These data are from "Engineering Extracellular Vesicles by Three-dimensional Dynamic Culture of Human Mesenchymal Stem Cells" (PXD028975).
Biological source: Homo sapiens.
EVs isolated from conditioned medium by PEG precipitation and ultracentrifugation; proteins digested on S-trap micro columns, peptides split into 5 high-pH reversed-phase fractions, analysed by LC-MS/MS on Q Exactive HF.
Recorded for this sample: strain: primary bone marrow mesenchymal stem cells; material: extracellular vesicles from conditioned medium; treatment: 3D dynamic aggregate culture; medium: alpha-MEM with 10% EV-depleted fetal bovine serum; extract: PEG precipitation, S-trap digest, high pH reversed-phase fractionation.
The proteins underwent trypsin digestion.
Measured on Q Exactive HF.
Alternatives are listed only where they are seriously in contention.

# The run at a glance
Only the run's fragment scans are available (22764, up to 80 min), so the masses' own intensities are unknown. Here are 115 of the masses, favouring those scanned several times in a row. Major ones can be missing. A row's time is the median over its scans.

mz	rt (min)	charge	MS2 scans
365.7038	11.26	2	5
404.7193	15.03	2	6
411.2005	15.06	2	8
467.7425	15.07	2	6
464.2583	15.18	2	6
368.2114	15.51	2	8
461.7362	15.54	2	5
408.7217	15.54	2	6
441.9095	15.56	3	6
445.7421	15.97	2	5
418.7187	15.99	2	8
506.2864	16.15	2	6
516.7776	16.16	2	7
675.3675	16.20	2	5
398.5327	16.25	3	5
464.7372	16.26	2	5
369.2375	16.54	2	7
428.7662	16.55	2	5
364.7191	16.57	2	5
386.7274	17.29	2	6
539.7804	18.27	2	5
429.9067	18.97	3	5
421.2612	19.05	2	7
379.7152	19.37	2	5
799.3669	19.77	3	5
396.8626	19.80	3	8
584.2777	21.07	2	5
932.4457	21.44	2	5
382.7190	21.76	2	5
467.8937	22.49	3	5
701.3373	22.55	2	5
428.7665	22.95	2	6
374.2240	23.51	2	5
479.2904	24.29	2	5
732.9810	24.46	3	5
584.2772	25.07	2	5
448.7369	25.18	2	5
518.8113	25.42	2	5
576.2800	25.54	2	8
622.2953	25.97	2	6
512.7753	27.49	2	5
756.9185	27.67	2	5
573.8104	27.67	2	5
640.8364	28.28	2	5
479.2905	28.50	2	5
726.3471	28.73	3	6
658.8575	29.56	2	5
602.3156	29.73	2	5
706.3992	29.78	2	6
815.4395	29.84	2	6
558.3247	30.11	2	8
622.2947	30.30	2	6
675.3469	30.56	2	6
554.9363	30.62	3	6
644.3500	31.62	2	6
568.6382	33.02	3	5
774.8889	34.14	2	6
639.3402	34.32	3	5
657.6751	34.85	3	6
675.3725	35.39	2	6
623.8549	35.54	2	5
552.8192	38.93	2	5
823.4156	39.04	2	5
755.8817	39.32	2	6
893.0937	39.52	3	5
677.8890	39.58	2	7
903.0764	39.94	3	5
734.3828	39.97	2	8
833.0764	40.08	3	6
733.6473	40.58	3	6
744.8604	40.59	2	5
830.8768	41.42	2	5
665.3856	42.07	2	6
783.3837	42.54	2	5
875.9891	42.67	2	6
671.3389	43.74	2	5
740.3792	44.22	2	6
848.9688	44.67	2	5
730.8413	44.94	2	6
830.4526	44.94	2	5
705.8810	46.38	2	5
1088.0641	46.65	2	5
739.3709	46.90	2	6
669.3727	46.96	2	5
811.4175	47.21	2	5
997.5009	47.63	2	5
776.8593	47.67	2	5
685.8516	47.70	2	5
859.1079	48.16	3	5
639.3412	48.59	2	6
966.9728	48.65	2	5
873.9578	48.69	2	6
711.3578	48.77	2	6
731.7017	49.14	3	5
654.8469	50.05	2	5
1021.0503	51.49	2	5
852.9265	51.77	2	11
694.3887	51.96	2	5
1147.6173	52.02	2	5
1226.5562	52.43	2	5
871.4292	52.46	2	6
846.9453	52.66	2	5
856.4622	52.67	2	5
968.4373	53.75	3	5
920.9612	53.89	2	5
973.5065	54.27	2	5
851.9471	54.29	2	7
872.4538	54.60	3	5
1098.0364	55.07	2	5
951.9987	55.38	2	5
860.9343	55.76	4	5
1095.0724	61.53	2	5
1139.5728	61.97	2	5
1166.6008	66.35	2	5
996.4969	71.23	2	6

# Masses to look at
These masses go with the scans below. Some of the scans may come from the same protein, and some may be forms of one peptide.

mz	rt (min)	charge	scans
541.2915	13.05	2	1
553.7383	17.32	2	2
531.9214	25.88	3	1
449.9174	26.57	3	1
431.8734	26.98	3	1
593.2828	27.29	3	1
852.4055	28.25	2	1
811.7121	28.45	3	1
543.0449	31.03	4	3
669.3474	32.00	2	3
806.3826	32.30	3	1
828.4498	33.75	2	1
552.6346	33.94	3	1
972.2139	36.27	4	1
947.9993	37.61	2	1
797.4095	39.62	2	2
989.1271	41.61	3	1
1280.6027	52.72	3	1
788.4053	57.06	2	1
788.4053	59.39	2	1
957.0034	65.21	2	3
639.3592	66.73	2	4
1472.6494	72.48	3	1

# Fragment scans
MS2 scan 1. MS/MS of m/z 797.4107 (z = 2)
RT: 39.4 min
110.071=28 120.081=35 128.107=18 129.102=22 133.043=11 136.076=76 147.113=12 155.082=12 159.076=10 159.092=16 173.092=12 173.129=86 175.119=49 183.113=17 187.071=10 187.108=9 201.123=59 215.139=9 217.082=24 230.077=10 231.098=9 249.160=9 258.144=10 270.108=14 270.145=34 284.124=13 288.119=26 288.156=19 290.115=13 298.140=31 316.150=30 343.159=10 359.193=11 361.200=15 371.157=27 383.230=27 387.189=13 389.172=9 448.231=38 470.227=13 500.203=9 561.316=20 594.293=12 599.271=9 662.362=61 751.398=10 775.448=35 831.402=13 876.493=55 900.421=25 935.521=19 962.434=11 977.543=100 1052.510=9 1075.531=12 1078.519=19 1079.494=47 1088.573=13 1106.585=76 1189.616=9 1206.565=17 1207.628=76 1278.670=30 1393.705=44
Putative peptide: VTDATETTITISWR (confident, 99%)
From: Fibronectin (FN1, P02751)
Ion assignments: 977.543 (y8) | 173.129 (a2) | 1207.628 (y10) | 1106.585 (y9) | 662.362 (y5) | 201.123 (b2) | 876.493 (y7) | 175.119 (y1) | 1393.705 (y12) | 448.231 (y3) | 775.448 (y6) | 298.140 (b3-H2O) | 316.150 (b3) | 1278.670 (y11) | 288.119 (int(TDA)) | 217.082 (int(TD)) | 561.316 (y4) | 288.156 (a3) | 183.113 (b2-H2O) | 159.092 (W immonium) | 361.200 (y2) | 270.108 (int(TDA-H2O)) | 470.227 (b5-H2O) | 387.189 (b4) | 1088.573 (y9-H2O) | 155.082 (int(AT-H2O)) | 173.092 (int(AT)) | 359.193 (a4) | 187.071 (int(DA)) | 159.076 (int(DA-CO)) | 215.139 (int(TI)) | 1189.616 (y10-H2O) | 231.098 (int(TE)) | 599.271 (b6-H2O)

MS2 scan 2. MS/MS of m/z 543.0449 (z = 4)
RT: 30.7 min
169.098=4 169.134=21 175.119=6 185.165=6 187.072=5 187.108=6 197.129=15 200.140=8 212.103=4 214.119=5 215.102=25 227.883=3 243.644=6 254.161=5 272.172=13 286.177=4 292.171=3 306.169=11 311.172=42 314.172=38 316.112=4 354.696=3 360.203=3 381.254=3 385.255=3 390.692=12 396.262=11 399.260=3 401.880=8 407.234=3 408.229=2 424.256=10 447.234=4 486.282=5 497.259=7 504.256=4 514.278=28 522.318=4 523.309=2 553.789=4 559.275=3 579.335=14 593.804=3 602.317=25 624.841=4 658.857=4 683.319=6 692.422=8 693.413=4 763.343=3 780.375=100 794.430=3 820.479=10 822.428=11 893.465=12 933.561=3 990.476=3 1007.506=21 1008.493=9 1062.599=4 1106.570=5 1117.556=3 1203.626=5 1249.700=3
Putative peptide: PRPYPPNVGEEIQIGHIPR (confident, 99%)
From: Fibronectin (FN1, P02751)
Ion assignments: 311.172 (int(PNV)) | 514.278 (b4) | 579.335 (y5) | 272.172 (y2) | 822.428 (b7) | 306.169 (b5++) | 820.479 (y7) | 692.422 (y6) | 175.119 (y1) | 486.282 (a4) | 254.161 (b2) | 624.841 (y11++) | 316.112 (int(GEE)) | 522.318 (y4) | 1062.599 (y9) | 354.696 (b6++) | 385.255 (y3) | 933.561 (y8) | 794.430 (a7)

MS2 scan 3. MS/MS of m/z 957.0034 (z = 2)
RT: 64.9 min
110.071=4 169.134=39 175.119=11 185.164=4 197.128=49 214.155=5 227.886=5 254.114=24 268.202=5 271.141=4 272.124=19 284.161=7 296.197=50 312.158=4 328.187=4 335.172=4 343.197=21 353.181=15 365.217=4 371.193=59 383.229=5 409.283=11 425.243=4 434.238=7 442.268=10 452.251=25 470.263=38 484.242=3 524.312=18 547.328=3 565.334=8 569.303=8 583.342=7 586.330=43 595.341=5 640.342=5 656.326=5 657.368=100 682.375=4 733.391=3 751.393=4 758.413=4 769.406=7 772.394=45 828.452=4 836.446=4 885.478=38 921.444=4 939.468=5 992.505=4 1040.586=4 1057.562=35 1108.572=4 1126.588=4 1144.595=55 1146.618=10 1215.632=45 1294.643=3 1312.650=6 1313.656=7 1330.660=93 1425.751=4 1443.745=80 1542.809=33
Putative peptide: SSPVVIDASTAIDAPSNLR (confident, 99%)
From: Fibronectin (FN1, P02751)
Ion assignments: 657.368 (y6) | 1330.660 (y13) | 1443.745 (y14) | 371.193 (b4) | 1144.595 (y11) | 296.197 (int(PVV)) | 197.128 (int(PV)) | 772.394 (y7) | 1215.632 (y12) | 586.330 (y5) | 169.134 (int(PV-CO)) | 470.263 (b5) | 885.478 (y8) | 1057.562 (y10) | 1542.809 (y15) | 452.251 (b5-H2O) | 254.114 (b3-H2O) | 343.197 (a4) | 272.124 (b3) | 524.312 (int(PVVID)) | 353.181 (b4-H2O) | 175.119 (y1) | 409.283 (int(PVVI)) | 442.268 (a5) | 569.303 (y5-NH3) | 565.334 (b6-H2O) | 583.342 (b6) | 769.406 (b8) | 1313.656 (y13-H2O isotope) | 284.161 (int(SPV)) | 1312.650 (y13-H2O) | 383.229 (int(SPVV)) | 595.341 (int(PVVIDA)) | 640.342 (y6-NH3) | 751.393 (b8-H2O) | 328.187 (int(VID)) | 1126.588 (y11-H2O)

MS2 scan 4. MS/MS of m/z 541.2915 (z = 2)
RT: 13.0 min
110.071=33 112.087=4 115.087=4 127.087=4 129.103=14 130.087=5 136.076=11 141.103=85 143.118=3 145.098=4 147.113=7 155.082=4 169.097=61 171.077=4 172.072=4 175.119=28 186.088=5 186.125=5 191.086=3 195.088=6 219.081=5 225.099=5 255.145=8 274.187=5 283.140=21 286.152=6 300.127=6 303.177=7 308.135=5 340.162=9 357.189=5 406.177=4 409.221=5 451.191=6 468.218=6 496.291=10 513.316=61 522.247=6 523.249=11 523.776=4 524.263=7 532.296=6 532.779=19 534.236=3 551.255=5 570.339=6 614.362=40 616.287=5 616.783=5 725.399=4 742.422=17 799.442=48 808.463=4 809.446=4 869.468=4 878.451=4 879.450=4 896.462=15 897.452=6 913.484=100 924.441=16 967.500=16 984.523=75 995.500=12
Putative peptide: PANGQTPIQR (confident, 99%)
From: Fibronectin (FN1, P02751)
Ion assignments: 913.484 (y8) | 141.103 (a2) | 984.523 (y9) | 513.316 (y4) | 169.097 (b2) | 799.442 (y7) | 614.362 (y5) | 175.119 (y1) | 283.140 (b3) | 532.779 (parent-NH3++) | 742.422 (y6) | 967.500 (y9-NH3) | 896.462 (y8-NH3) | 496.291 (y4-NH3) | 340.162 (b4) | 255.145 (a3) | 303.177 (y2) | 468.218 (b5) | 451.191 (b5-NH3) | 286.152 (y2-NH3) | 186.088 (int(AN)) | 551.255 (b6-H2O) | 112.087 (R-NH3 immonium) | 172.072 (int(NG)) | 725.399 (y6-NH3)

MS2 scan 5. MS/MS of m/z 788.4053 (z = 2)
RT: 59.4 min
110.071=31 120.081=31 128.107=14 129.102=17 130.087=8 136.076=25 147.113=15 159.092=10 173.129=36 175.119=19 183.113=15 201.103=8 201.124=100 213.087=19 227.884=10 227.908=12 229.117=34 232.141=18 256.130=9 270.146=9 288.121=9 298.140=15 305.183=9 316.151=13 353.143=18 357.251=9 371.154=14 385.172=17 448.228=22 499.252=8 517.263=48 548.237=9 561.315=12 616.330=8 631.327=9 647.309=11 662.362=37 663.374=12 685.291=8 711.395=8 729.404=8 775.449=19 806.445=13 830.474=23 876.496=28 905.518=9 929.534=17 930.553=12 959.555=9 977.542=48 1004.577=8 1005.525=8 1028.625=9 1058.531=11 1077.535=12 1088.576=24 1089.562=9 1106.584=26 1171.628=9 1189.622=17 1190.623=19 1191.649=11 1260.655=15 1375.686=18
Compared with scan 1, the neutral mass is about 18.01 Da lighter. Shared peaks include scan 1's y1, y3, y4, y5, y6, y7, y8 and y9. Moved by the same mass: that scan's y10 to 1189.622, y11 to 1260.655, y12 to 1375.686.
Putative peptide: VTDAT(-18.01)ETTITISWR (probable, 85%)
From: Fibronectin (FN1, P02751)
Ion assignments: 201.124 (b2) | 977.542 (y8) | 662.362 (y5) | 173.129 (a2) | 876.496 (y7) | 1106.584 (y9) | 1088.576 (y9-H2O) | 448.228 (y3) | 775.449 (y6) | 175.119 (y1) | 1190.623 (y10 isotope) | 213.087 (int(T(-18.01)E)) | 1375.686 (y12) | 385.172 (int(AT(-18.01)ET)) | 1189.622 (y10) | 1260.655 (y11) | 183.113 (b2-H2O) | 298.140 (b3-H2O) | 371.154 (int(TDAT(-18.01))) | 316.151 (b3) | 561.315 (y4) | 159.092 (W immonium) | 1089.562 (y9-NH3) | 288.121 (int(TDA))

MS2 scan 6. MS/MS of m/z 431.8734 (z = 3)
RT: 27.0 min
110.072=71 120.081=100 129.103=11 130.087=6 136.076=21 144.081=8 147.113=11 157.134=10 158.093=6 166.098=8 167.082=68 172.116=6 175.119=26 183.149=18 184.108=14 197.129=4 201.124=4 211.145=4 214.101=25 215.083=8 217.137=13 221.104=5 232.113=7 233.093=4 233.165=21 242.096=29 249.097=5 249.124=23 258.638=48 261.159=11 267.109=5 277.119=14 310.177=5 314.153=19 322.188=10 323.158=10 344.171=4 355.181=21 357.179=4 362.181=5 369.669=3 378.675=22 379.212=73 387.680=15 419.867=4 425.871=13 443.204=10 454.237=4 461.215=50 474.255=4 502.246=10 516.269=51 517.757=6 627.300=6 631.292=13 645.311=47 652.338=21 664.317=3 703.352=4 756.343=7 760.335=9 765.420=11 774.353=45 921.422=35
Putative peptide: QMIFEEHGFR (confident, 99%)
From: Fibronectin (FN1, P02751)
Ion assignments: 120.081 (F immonium) | 379.212 (y3) | 110.072 (H immonium) | 516.269 (y4) | 461.215 (y7++) | 258.638 (y4++) | 645.311 (y5) | 774.353 (y6) | 921.422 (y7) | 242.096 (b2-H2O) | 175.119 (y1) | 249.124 (int(FE-CO)) | 378.675 (y6-H2O++) | 233.165 (int(IF-CO)) | 355.181 (b3-H2O) | 314.153 (y5-H2O++) | 387.680 (y6++) | 277.119 (int(FE)) | 631.292 (b5-H2O) | 425.871 (parent-H2O+++) | 261.159 (int(IF)) | 502.246 (b4-H2O) | 322.188 (y2) | 323.158 (y5++) | 760.335 (b6-H2O) | 232.113 (a2) | 756.343 (y6-H2O) | 627.300 (y5-H2O) | 517.757 (y8++) | 158.093 (y1-NH3) | 267.109 (int(EH)) | 362.181 (y3-NH3) | 249.097 (int(EH-H2O))

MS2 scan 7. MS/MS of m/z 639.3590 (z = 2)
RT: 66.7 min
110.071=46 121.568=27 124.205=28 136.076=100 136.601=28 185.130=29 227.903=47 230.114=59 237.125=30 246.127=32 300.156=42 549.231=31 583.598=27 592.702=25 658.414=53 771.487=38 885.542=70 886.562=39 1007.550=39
Putative peptide: GATYNVIVEALK (probable, 90%)
From: Fibronectin (FN1, P02751)
Ion assignments: 136.076 (Y immonium) | 885.542 (y8) | 230.114 (b3) | 300.156 (int(VEA)) | 771.487 (y7)

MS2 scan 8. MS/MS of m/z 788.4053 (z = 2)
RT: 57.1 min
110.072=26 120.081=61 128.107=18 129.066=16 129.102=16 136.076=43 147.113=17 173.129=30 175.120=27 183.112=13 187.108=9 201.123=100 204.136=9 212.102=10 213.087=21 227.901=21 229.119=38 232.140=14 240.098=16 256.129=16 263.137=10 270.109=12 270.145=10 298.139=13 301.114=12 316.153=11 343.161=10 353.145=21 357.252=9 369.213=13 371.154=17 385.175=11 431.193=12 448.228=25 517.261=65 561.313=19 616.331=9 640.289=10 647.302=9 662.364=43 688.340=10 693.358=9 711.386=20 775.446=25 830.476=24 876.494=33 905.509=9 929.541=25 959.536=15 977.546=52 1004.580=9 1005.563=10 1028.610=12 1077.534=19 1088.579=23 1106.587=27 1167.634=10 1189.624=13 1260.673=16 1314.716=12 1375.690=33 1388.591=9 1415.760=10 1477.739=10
Same precursor as scan 5, but 2 min earlier. Recurring here: scan 5's y5, y6, y7, y8, y9, y10, y11 and y12.
Putative peptide: VTDAT(-18.01)ETTITISWR (probable, 85%); alternatively VTDATE(-18.01)TTITISWR (unlikely, 5%)
From: Fibronectin (FN1, P02751)
Ion assignments, assuming the first: 201.123 (b2) | 977.546 (y8) | 662.364 (y5) | 1375.690 (y12) | 876.494 (y7) | 173.129 (a2) | 1106.587 (y9) | 175.120 (y1) | 448.228 (y3) | 775.446 (y6) | 1088.579 (y9-H2O) | 213.087 (int(T(-18.01)E)) | 561.313 (y4) | 371.154 (int(TDAT(-18.01))) | 1260.673 (y11) | 959.536 (y8-H2O) | 298.139 (b3-H2O) | 1189.624 (y10) | 183.112 (b2-H2O) | 270.109 (int(DAT(-18.01))) | 316.153 (b3) | 385.175 (int(AT(-18.01)ET)) | 688.340 (y12++)

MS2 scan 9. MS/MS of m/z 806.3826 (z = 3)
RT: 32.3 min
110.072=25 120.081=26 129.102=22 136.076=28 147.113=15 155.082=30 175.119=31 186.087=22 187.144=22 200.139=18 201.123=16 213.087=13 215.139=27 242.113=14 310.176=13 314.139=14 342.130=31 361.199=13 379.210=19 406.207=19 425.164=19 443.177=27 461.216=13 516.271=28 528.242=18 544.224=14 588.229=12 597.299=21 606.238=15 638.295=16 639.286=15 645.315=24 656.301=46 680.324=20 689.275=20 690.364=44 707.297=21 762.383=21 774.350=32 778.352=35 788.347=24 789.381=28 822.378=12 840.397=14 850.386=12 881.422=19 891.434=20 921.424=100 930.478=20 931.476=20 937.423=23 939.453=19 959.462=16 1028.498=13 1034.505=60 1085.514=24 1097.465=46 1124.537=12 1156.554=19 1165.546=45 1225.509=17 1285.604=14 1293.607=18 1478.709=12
Against scan 6, this peptide measures about 1123.53 Da heavier. Shared peaks include scan 6's y1, y3, y4, y5, y6, y7 and y7++.
Putative peptide: PGTSGQQPSVGQQMIFEEHGFR (confident, 99%)
From: Fibronectin (FN1, P02751)
Ion assignments: 921.424 (y7) | 1034.505 (y8) | 656.301 (b7) | 1165.546 (y9) | 774.350 (y6) | 175.119 (y1) | 155.082 (b2) | 789.381 (y13++) | 516.271 (y4) | 120.081 (F immonium) | 110.072 (H immonium) | 645.315 (y5) | 186.087 (int(GQ)) | 597.299 (int(PSVGQQ)) | 881.422 (y15++) | 939.453 (b10) | 379.210 (y3) | 528.242 (b6) | 1293.607 (y10) | 638.295 (b7-H2O) | 461.216 (y7++) | 361.199 (y3-H2O) | 1124.537 (b12) | 822.378 (b9-H2O)

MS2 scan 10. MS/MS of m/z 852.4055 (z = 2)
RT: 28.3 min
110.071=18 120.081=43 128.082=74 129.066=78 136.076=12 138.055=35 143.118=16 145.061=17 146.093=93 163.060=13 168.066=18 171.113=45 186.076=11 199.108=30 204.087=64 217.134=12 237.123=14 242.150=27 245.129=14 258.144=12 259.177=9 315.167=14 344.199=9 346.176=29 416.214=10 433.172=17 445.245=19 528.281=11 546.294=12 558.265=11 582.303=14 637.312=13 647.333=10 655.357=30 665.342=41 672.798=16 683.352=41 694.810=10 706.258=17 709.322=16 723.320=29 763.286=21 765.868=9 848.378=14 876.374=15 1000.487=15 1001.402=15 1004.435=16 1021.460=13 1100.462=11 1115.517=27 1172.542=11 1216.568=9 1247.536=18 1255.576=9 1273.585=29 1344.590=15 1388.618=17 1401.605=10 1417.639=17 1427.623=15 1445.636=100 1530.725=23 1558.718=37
Putative peptide: TPFVTHPGYDTGNGIQ (confident, 99%)
From: Fibronectin (FN1, P02751)
Ion assignments: 129.066 (y1-H2O) | 171.113 (a2) | 120.081 (F immonium) | 665.342 (b6-H2O) | 683.352 (b6) | 655.357 (a6) | 199.108 (b2) | 346.176 (b3) | 1273.585 (b12) | 1115.517 (b10) | 242.150 (y2-H2O) | 445.245 (b4) | 110.071 (H immonium) | 433.172 (int(PGYD)) | 1004.435 (y10-NH3) | 1000.487 (b9) | 1427.623 (b14-NH3) | 582.303 (int(PFVTH)) | 1021.460 (y10) | 546.294 (b5) | 136.076 (Y immonium) | 558.265 (b10++) | 528.281 (b5-H2O) | 1216.568 (b11) | 344.199 (int(PFV)) | 1255.576 (b12-H2O)

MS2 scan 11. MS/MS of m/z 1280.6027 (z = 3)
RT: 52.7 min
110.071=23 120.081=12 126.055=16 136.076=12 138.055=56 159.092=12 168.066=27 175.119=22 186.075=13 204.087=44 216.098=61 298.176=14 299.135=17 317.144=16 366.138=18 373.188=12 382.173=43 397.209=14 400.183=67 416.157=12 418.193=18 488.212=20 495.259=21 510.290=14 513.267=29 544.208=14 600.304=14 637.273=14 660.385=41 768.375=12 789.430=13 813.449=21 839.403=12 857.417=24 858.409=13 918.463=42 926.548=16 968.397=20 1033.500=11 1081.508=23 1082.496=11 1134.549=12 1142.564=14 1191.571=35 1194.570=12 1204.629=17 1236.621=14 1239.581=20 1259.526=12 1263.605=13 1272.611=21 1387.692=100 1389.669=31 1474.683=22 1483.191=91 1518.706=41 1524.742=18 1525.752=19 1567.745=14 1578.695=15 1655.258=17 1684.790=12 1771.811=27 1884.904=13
Putative peptide: SQTTISWAPFQDTSEYIISC(+57.02)HPVGTDEEPLQFR (confident, 99%)
From: Fibronectin (FN1, P02751)
Ion assignments: 1387.692 (y12) | 1483.191 (y25++) | 400.183 (b4-H2O) | 216.098 (b2) | 918.463 (y7) | 660.385 (y5) | 1518.706 (y26++) | 1191.571 (y10) | 513.267 (b5-H2O) | 1771.811 (y15) | 857.417 (b8-H2O) | 110.071 (H immonium) | 175.119 (y1) | 1474.683 (y25-NH3++) | 1272.611 (y11-H2O) | 488.212 (int(PFQD)) | 1239.581 (y21++) | 1525.752 (y13 isotope) | 418.193 (b4) | 1524.742 (y13) | 1655.258 (y28++) | 299.135 (b3-H2O) | 317.144 (b3) | 600.304 (b6-H2O) | 1884.904 (y16) | 789.430 (y6) | 858.409 (b8-NH3) | 373.188 (int(PFQ)) | 1684.790 (y14) | 136.076 (Y immonium) | 1134.549 (y9) | 120.081 (F immonium) | 159.092 (W immonium) | 1033.500 (y8)

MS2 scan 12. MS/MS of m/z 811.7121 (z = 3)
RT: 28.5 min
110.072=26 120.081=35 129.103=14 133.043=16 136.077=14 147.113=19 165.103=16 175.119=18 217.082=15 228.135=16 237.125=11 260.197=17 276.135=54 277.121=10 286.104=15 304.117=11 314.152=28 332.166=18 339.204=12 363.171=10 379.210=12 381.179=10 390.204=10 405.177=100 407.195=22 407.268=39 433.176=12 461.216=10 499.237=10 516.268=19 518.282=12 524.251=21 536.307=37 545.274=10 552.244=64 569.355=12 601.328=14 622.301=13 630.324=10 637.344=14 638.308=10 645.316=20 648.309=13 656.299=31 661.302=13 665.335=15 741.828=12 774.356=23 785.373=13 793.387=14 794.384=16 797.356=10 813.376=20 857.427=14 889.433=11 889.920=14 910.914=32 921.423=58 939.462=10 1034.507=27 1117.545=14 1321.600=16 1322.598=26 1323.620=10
Compared with scan 9, this peptide measures about 15.99 Da heavier. Shared peaks include scan 9's y1, y3, y4, y5, y6, y7, y7++ and y8.
Putative peptide: PGTSGQQPSVGQQM(+15.99)IFEEHGFR (probable, 85%)
From: Fibronectin (FN1, P02751)
Ion assignments: 921.423 (y7) | 120.081 (F immonium) | 656.299 (b7) | 314.152 (y5-H2O++) | 1034.507 (y8) | 110.072 (H immonium) | 774.356 (y6) | 645.316 (y5) | 516.268 (y4) | 175.119 (y1) | 228.135 (a3) | 1117.545 (y9-CH4SO) | 379.210 (y3) | 390.204 (int(IFE)) | 461.216 (y7++) | 939.462 (b10) | 499.237 (y4-NH3)

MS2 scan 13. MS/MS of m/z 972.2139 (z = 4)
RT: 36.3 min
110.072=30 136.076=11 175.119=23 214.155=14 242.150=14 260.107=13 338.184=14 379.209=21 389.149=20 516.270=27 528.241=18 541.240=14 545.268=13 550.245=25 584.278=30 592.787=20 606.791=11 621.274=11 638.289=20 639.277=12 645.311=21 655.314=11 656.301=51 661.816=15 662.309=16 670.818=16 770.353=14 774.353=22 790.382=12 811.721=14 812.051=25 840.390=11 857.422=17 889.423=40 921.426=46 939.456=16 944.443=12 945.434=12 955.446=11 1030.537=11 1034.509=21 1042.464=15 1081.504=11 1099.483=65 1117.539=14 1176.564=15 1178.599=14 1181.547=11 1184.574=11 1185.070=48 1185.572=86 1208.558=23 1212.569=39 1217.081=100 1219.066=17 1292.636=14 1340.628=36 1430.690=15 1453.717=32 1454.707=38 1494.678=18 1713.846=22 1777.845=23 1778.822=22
Against scan 12, this peptide measures about 1452.71 Da heavier. Recurring here: that scan's y1, y3, y4, y5, y6, y7 and y8.
Putative peptide: VTHPGYDTGNGIQLPGTSGQQPSVGQQM(+15.99)IFEEHGFR (confident, 99%)
From: Fibronectin (FN1, P02751)
Ion assignments: 1217.081 (y22++) | 1185.572 (y22-CH4SO++ isotope) | 1099.483 (b11) | 1185.070 (y22-CH4SO++) | 921.426 (y7) | 889.423 (y15++) | 1212.569 (b12) | 1340.628 (b13) | 1453.717 (b14) | 110.072 (H immonium) | 516.270 (y4) | 812.051 (y22+++ isotope) | 550.245 (b11++) | 175.119 (y1) | 1208.558 (y22-NH3++) | 1777.845 (y15) | 1713.846 (y15-CH4SO) | 774.353 (y6) | 645.311 (y5) | 1034.509 (y8) | 379.209 (y3) | 1494.678 (y12) | 528.241 (int(PGTSGQ)) | 857.422 (y15-CH4SO++) | 670.818 (b13++) | 662.309 (b13-NH3++) | 661.816 (b13-H2O++) | 1430.690 (y12-CH4SO) | 1042.464 (b10) | 541.240 (b11-H2O++) | 242.150 (int(IQ)) | 811.721 (y22+++) | 214.155 (int(IQ-CO)) | 338.184 (b3) | 770.353 (b7) | 944.443 (y16-H2O++) | 1181.547 (y9) | 136.076 (Y immonium) | 606.791 (b12++) | 1184.574 (a12)

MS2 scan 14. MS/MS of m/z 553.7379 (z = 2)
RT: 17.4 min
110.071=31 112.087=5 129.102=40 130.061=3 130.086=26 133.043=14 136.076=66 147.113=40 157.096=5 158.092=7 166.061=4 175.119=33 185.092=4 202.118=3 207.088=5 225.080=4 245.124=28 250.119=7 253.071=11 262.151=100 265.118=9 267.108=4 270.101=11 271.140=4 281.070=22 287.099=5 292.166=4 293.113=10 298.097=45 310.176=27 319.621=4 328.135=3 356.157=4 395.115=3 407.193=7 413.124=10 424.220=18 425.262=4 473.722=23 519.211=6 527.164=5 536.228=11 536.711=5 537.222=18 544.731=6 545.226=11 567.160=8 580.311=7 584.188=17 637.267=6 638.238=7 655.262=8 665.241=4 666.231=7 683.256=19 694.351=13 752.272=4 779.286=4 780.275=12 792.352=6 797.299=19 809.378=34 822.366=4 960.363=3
Putative peptide: C(+57.02)HDNGVNYK (confident, 99%)
From: Fibronectin (FN1, P02751)
Ion assignments: 136.076 (Y immonium) | 298.097 (b2) | 129.102 (y1-H2O) | 147.113 (y1) | 809.378 (y7) | 110.071 (H immonium) | 310.176 (y2) | 130.086 (y1-NH3) | 473.722 (y8++) | 683.256 (b6) | 797.299 (b7) | 424.220 (y3) | 584.188 (b5) | 133.043 (a1) | 694.351 (y6) | 780.275 (b7-NH3) | 270.101 (a2) | 545.226 (parent-NH3++) | 413.124 (b3) | 567.160 (b5-NH3) | 655.262 (a6) | 407.193 (y3-NH3) | 666.231 (b6-NH3) | 580.311 (y5) | 544.731 (parent-H2O++) | 792.352 (y7-NH3) | 287.099 (int(DNG)) | 157.096 (int(GV)) | 527.164 (b4) | 779.286 (b7-H2O) | 292.166 (y2-H2O) | 271.140 (int(NGV)) | 665.241 (b6-H2O) | 960.363 (b8) | 395.115 (b3-H2O)

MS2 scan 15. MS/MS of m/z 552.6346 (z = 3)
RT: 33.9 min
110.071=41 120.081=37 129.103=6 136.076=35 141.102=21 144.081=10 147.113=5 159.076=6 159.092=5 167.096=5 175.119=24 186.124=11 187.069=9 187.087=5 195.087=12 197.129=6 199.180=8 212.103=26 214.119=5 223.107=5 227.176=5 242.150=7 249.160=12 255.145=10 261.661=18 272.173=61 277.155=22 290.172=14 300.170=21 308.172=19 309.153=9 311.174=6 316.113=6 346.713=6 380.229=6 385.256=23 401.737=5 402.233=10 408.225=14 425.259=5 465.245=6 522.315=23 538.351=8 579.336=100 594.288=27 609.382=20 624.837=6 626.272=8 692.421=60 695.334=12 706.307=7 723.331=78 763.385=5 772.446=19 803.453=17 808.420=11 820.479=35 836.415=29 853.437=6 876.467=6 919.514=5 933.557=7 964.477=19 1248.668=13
Against scan 2, this peptide measures about 513.27 Da lighter. Recurring here: scan 2's y2, y3, y4, y5, y6, y7, y8 and y11++. Moved by the same mass: scan 2's b7 to 309.153 (b3 here).
Putative peptide: PPNVGEEIQIGHIPR (confident, 99%)
From: Fibronectin (FN1, P02751)
Ion assignments: 579.336 (y5) | 723.331 (b7) | 272.173 (y2) | 692.421 (y6) | 110.071 (H immonium) | 820.479 (y7) | 836.415 (b8) | 594.288 (b6) | 212.103 (int(PN)) | 175.119 (y1) | 522.315 (y4) | 385.256 (y3) | 308.172 (int(IGH)) | 964.477 (b9) | 261.661 (y4++) | 803.453 (y7-NH3) | 290.172 (y5++) | 408.225 (b4) | 1248.668 (y11) | 195.087 (int(GH)) | 695.334 (a7) | 186.124 (int(NV-CO)) | 808.420 (a8) | 255.145 (y2-NH3) | 402.233 (y7-NH3++) | 309.153 (b3) | 242.150 (int(IQ)) | 706.307 (b7-NH3) | 933.557 (y8) | 380.229 (a4) | 316.113 (int(GEE)) | 624.837 (y11++) | 311.174 (int(PNV)) | 346.713 (y6++) | 465.245 (b5) | 214.119 (int(NV))

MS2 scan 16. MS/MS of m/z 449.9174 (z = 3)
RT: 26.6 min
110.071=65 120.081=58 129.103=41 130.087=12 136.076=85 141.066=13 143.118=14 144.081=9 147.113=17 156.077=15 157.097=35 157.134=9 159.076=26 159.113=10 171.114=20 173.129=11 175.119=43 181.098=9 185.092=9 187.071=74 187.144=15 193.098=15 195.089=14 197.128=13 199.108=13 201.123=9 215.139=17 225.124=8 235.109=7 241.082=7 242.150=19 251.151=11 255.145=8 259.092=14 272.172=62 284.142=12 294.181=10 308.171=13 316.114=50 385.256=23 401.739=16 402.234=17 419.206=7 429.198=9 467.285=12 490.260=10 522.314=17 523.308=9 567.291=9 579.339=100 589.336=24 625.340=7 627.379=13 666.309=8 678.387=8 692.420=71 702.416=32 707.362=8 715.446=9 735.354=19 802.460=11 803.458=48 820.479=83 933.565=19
Against scan 15, this peptide measures about 308.15 Da lighter. The peaks in common include that scan's y1, y2, y3, y4, y5, y6, y7 and y8. Shifted by that mass: scan 15's b5 to 157.097 (b2 here).
Putative peptide: VGEEIQIGHIPR (confident, 99%)
From: Fibronectin (FN1, P02751)
Ion assignments: 579.339 (y5) | 820.479 (y7) | 187.071 (int(GE)) | 692.420 (y6) | 110.071 (H immonium) | 272.172 (y2) | 316.114 (int(GEE)) | 803.458 (y7-NH3) | 175.119 (y1) | 129.103 (a2) | 157.097 (b2) | 159.076 (int(GE-CO)) | 385.256 (y3) | 171.114 (int(IG)) | 242.150 (int(IQ)) | 933.565 (y8) | 522.314 (y4) | 402.234 (y7-NH3++) | 143.118 (int(IG-CO)) | 195.089 (int(GH)) | 259.092 (int(EE)) | 308.171 (int(IGH)) | 467.285 (y8++) | 251.151 (int(HI)) | 429.198 (int(GEEI)) | 255.145 (y2-NH3) | 241.082 (int(EE-H2O))

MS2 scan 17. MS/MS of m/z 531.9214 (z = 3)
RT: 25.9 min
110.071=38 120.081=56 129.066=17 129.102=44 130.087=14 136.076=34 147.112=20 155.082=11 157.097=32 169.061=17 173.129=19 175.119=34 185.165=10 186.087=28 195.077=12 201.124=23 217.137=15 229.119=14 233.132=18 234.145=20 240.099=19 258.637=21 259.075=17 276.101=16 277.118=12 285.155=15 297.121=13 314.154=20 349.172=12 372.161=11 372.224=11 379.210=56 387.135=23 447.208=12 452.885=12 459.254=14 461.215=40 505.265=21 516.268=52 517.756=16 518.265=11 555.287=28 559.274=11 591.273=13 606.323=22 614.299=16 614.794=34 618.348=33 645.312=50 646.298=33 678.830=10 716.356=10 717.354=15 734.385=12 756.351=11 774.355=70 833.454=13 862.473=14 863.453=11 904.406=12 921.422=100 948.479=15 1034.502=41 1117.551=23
Against scan 12, this peptide measures about 839.37 Da lighter. Shared peaks include scan 12's y1, y3, y4, y5, y6, y7, y7++ and y8.
Putative peptide: VGQQM(+15.99)IFEEHGFR (confident, 99%)
From: Fibronectin (FN1, P02751)
Ion assignments: 921.422 (y7) | 774.355 (y6) | 120.081 (F immonium) | 379.210 (y3) | 516.268 (y4) | 645.312 (y5) | 129.102 (a2) | 1034.502 (y8) | 461.215 (y7++) | 110.071 (H immonium) | 175.119 (y1) | 646.298 (y10-H2O++) | 157.097 (b2) | 186.087 (int(GQ)) | 258.637 (y4++) | 314.154 (y5-H2O++) | 276.101 (int(QM(+15.99))) | 517.756 (y8++) | 285.155 (b3) | 591.273 (y9++) | 277.118 (int(FE)) | 559.274 (y9-CH4SO++) | 756.351 (y6-H2O)

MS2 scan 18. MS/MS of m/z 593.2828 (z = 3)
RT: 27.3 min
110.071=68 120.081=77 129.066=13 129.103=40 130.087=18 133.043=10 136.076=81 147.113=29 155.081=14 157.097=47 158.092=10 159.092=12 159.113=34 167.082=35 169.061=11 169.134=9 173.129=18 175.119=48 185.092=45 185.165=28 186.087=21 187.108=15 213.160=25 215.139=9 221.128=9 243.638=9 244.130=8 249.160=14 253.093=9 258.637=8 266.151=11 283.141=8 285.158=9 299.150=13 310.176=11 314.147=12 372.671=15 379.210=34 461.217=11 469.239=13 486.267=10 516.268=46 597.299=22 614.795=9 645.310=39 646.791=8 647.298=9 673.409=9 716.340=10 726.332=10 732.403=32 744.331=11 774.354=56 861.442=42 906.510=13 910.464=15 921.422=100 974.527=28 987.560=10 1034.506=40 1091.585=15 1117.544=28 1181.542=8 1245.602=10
Against scan 17, the neutral mass is about 184.08 Da heavier. The peaks in common include that scan's y3, y4, y4++, y5, y6, y7, y7++ and y8. Shifted by that mass: that scan's b3 to 469.239 (b5 here).
Putative peptide: PSVGQQM(+15.99)IFEEHGFR (confident, 99%)
From: Fibronectin (FN1, P02751)
Ion assignments: 921.422 (y7) | 120.081 (F immonium) | 110.071 (H immonium) | 774.354 (y6) | 175.119 (y1) | 157.097 (a2) | 516.268 (y4) | 185.092 (b2) | 1034.506 (y8) | 645.310 (y5) | 167.082 (b2-H2O) | 159.113 (int(SV-CO)) | 379.210 (y3) | 1117.544 (y9-CH4SO) | 597.299 (b6) | 186.087 (int(GQ)) | 187.108 (int(SV)) | 469.239 (b5) | 314.147 (int(GQQ)) | 266.151 (b3-H2O) | 461.217 (y7++) | 744.331 (b7) | 1245.602 (y10-CH4SO) | 716.340 (a7) | 158.092 (y1-NH3) | 647.298 (y10-NH3++ isotope) | 285.158 (int(VGQ)) | 646.791 (y10-NH3++) | 244.130 (int(SVG)) | 258.637 (y4++) | 1181.542 (y9)

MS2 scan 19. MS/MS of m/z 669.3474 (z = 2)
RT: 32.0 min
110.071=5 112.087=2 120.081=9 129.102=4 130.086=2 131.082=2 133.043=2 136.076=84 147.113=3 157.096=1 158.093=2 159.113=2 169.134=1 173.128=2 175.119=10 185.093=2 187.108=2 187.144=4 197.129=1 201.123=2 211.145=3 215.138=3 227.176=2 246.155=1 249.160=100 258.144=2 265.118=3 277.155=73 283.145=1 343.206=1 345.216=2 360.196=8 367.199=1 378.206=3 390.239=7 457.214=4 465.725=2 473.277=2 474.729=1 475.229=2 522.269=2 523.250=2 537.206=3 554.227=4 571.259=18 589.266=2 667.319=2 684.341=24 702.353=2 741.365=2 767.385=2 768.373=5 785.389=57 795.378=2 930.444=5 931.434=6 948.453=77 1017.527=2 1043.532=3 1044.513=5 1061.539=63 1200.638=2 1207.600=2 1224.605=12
Putative peptide: unidentified

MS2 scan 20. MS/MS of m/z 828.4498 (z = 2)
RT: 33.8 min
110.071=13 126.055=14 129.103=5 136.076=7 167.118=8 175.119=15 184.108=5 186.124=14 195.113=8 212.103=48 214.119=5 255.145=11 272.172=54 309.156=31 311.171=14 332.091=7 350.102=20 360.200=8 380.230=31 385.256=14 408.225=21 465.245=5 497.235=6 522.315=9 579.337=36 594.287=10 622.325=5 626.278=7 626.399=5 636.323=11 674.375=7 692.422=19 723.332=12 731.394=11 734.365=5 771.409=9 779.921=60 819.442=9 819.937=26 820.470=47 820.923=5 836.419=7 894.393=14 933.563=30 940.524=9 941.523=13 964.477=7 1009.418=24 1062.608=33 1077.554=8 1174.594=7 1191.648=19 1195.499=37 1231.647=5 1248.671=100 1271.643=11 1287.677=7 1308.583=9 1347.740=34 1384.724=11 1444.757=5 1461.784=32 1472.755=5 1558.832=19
Same neutral mass as scan 15, at another charge and at about the same time. Shared peaks include that scan's y1, y2, y3, y4, y5, y6, y8 and y11.
Putative peptide: PPNVGEEIQIGHIPR (confident, 99%)
From: Fibronectin (FN1, P02751)
Ion assignments: 1248.671 (y11) | 779.921 (y14++) | 272.172 (y2) | 212.103 (int(PN)) | 579.337 (y5) | 1347.740 (y12) | 1062.608 (y9) | 1461.784 (y13) | 309.156 (b3) | 380.230 (a4) | 933.563 (y8) | 819.937 (parent-NH3++) | 408.225 (b4) | 1191.648 (y10) | 692.422 (y6) | 1558.832 (y14) | 175.119 (y1) | 311.171 (int(PNV)) | 385.256 (y3) | 186.124 (int(NV-CO)) | 110.071 (H immonium) | 723.332 (b7) | 1271.643 (b12) | 636.323 (b12++) | 731.394 (y13++) | 255.145 (y2-NH3) | 1384.724 (b13) | 594.287 (b6) | 819.442 (parent-H2O++) | 522.315 (y4) | 771.409 (y14-NH3++) | 195.113 (b2) | 1077.554 (b10) | 167.118 (a2) | 626.278 (int(PNVGEE)) | 964.477 (b9) | 836.419 (b8) | 674.375 (y12++) | 497.235 (int(PNVGE)) | 1231.647 (y11-NH3) | 465.245 (b5) | 184.108 (int(PN-CO)) | 214.119 (int(NV)) | 1444.757 (y13-NH3)

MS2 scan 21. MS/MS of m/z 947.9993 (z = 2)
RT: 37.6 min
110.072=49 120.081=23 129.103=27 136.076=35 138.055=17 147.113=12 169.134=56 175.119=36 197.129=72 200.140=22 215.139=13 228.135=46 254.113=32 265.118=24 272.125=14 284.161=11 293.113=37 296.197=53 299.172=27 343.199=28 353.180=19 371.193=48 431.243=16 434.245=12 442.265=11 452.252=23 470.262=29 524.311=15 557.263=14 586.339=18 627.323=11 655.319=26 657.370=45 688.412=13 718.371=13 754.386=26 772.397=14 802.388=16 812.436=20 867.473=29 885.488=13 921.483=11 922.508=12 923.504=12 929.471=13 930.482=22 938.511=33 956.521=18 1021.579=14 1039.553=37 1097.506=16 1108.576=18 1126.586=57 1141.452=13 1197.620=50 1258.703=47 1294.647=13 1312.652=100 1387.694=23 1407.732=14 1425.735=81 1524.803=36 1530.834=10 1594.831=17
Putative peptide: unassigned

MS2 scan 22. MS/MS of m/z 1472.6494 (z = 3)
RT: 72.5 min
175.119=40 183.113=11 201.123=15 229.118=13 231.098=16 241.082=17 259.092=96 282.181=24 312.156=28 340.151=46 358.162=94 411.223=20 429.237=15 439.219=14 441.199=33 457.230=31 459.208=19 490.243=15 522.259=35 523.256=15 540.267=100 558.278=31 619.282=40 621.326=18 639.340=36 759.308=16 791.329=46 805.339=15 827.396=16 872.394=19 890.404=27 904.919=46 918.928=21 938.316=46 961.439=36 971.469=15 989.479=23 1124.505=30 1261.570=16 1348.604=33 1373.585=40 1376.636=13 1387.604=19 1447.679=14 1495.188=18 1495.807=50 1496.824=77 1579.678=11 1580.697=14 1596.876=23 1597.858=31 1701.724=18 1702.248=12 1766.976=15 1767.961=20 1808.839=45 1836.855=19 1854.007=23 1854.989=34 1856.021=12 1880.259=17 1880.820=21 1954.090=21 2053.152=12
Putative peptide: EEVVTVGNSVN(+0.98)EGLNQPTDDSC(+57.02)FDPYTVSHYAVGDEWER (possible, 50%); alternatively EEVVTVGNSVNEGLNQPTDDSC(+57.02)FDPYTVSHYAVGDEWER as its M+1 isotope (unlikely, 35%); alternatively EEVVTVGN(+0.98)SVNEGLNQPTDDSC(+57.02)FDPYTVSHYAVGDEWER (unlikely, 5%); alternatively EEVVTVGNSVNEGLN(+0.98)QPTDDSC(+57.02)FDPYTVSHYAVGDEWER (unlikely, 5%)
From: Fibronectin (FN1, P02751)
Ion assignments, assuming the first: 540.267 (b5-H2O) | 259.092 (b2) | 358.162 (b3) | 340.151 (b3-H2O) | 904.919 (y15++) | 791.329 (y6) | 1808.839 (y15) | 619.282 (y4) | 1373.585 (y23++) | 175.119 (y1) | 639.340 (b6-H2O) | 961.439 (y8) | 1348.604 (y11) | 558.278 (b5) | 457.230 (b4) | 1124.505 (y9) | 890.404 (y7) | 872.394 (y7-H2O) | 1701.724 (y29++) | 241.082 (b2-H2O) | 231.098 (a2) | 1261.570 (y10) | 490.243 (y3) | 201.123 (int(VT)) | 429.237 (a4) | 1447.679 (y12) | 439.219 (b4-H2O) | 229.118 (int(EV)) | 1579.678 (y27++) | 183.113 (int(VT-H2O))

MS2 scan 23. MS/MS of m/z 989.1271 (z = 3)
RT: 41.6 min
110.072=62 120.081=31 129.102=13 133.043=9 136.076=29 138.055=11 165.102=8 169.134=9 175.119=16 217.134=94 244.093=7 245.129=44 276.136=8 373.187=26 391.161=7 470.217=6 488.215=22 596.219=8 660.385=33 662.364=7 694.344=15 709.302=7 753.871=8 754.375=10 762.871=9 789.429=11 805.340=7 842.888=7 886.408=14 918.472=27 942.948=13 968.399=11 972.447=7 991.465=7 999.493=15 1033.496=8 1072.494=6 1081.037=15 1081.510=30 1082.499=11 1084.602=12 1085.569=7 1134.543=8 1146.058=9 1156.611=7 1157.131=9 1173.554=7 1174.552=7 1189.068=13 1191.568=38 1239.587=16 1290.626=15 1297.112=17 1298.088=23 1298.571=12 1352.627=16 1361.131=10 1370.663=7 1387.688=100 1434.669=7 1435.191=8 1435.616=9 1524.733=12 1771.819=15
Relative to scan 11, this peptide measures about 874.43 Da lighter. Shared peaks include that scan's y7, y8, y9, y10, y12, y13, y15 and y21++.
Putative peptide: PFQDTSEYIISC(+57.02)HPVGTDEEPLQFR (confident, 99%)
From: Fibronectin (FN1, P02751)
Ion assignments: 1387.688 (y12) | 217.134 (a2) | 110.072 (H immonium) | 245.129 (b2) | 1191.568 (y10) | 660.385 (y5) | 120.081 (F immonium) | 136.076 (Y immonium) | 918.472 (y7) | 373.187 (b3) | 488.215 (b4) | 1297.112 (y22++) | 175.119 (y1) | 1352.627 (y23-NH3++) | 1239.587 (y21++) | 999.493 (y17++) | 1081.037 (y18++) | 1771.819 (y15) | 1290.626 (y11) | 694.344 (y12++) | 886.408 (y15++) | 1189.068 (y20++) | 942.948 (y16++) | 1524.733 (y13) | 789.429 (y6) | 968.399 (b8) | 1361.131 (y23++) | 754.375 (y13-NH3++) | 133.043 (C(cam) immonium) | 762.871 (y13++) | 276.136 (int(FQ)) | 1033.496 (y8) | 753.871 (y13-H2O++) | 1134.543 (y9) | 805.340 (b7) | 244.093 (int(QD)) | 1434.669 (y24++) | 1174.552 (y10-NH3) | 842.888 (y14++) | 1173.554 (y10-H2O) | 391.161 (int(FQD)) | 1370.663 (y12-NH3)

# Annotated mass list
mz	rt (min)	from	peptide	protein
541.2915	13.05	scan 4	PANGQTPIQR	FN1
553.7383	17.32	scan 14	C(+57.02)HDNGVNYK	FN1
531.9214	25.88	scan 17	VGQQM(+15.99)IFEEHGFR	FN1
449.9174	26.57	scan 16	VGEEIQIGHIPR	FN1
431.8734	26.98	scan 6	QMIFEEHGFR	FN1
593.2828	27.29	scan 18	PSVGQQM(+15.99)IFEEHGFR	FN1
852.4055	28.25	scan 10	TPFVTHPGYDTGNGIQ	FN1
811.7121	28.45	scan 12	PGTSGQQPSVGQQM(+15.99)IFEEHGFR	FN1
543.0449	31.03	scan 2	PRPYPPNVGEEIQIGHIPR	FN1
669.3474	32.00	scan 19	unassigned	-
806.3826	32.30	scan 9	PGTSGQQPSVGQQMIFEEHGFR	FN1
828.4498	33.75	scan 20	PPNVGEEIQIGHIPR	FN1
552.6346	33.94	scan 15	PPNVGEEIQIGHIPR	FN1
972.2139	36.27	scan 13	VTHPGYDTGNGIQLPGTSGQQPSVGQQM(+15.99)IFEEHGFR	FN1
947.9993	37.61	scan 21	unassigned	-
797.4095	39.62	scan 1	VTDATETTITISWR	FN1
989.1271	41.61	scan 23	PFQDTSEYIISC(+57.02)HPVGTDEEPLQFR	FN1
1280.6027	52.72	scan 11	SQTTISWAPFQDTSEYIISC(+57.02)HPVGTDEEPLQFR	FN1
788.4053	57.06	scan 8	VTDAT(-18.01)ETTITISWR (site uncertain)	FN1
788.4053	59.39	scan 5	VTDAT(-18.01)ETTITISWR	FN1
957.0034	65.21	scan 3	SSPVVIDASTAIDAPSNLR	FN1
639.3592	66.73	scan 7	GATYNVIVEALK	FN1
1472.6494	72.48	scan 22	EEVVTVGNSVN(+0.98)EGLNQPTDDSC(+57.02)FDPYTVSHYAVGDEWER (modification uncertain)	FN1

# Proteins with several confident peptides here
- Scans 1, 2, 3, 4, 5, 6, 7, 8, 9, 10, 11, 12, 13, 14, 15, 16, 17, 18, 20, 22 and 23: 17 peptides of Fibronectin (FN1, P02751). These scans cover residues 1913-1926, 1941-1950, 1983-2001, 2111-2149, 2164-2182, 2208-2240, 2256-2267, 2276-2314 and 2342-2350 of its 2477 residues.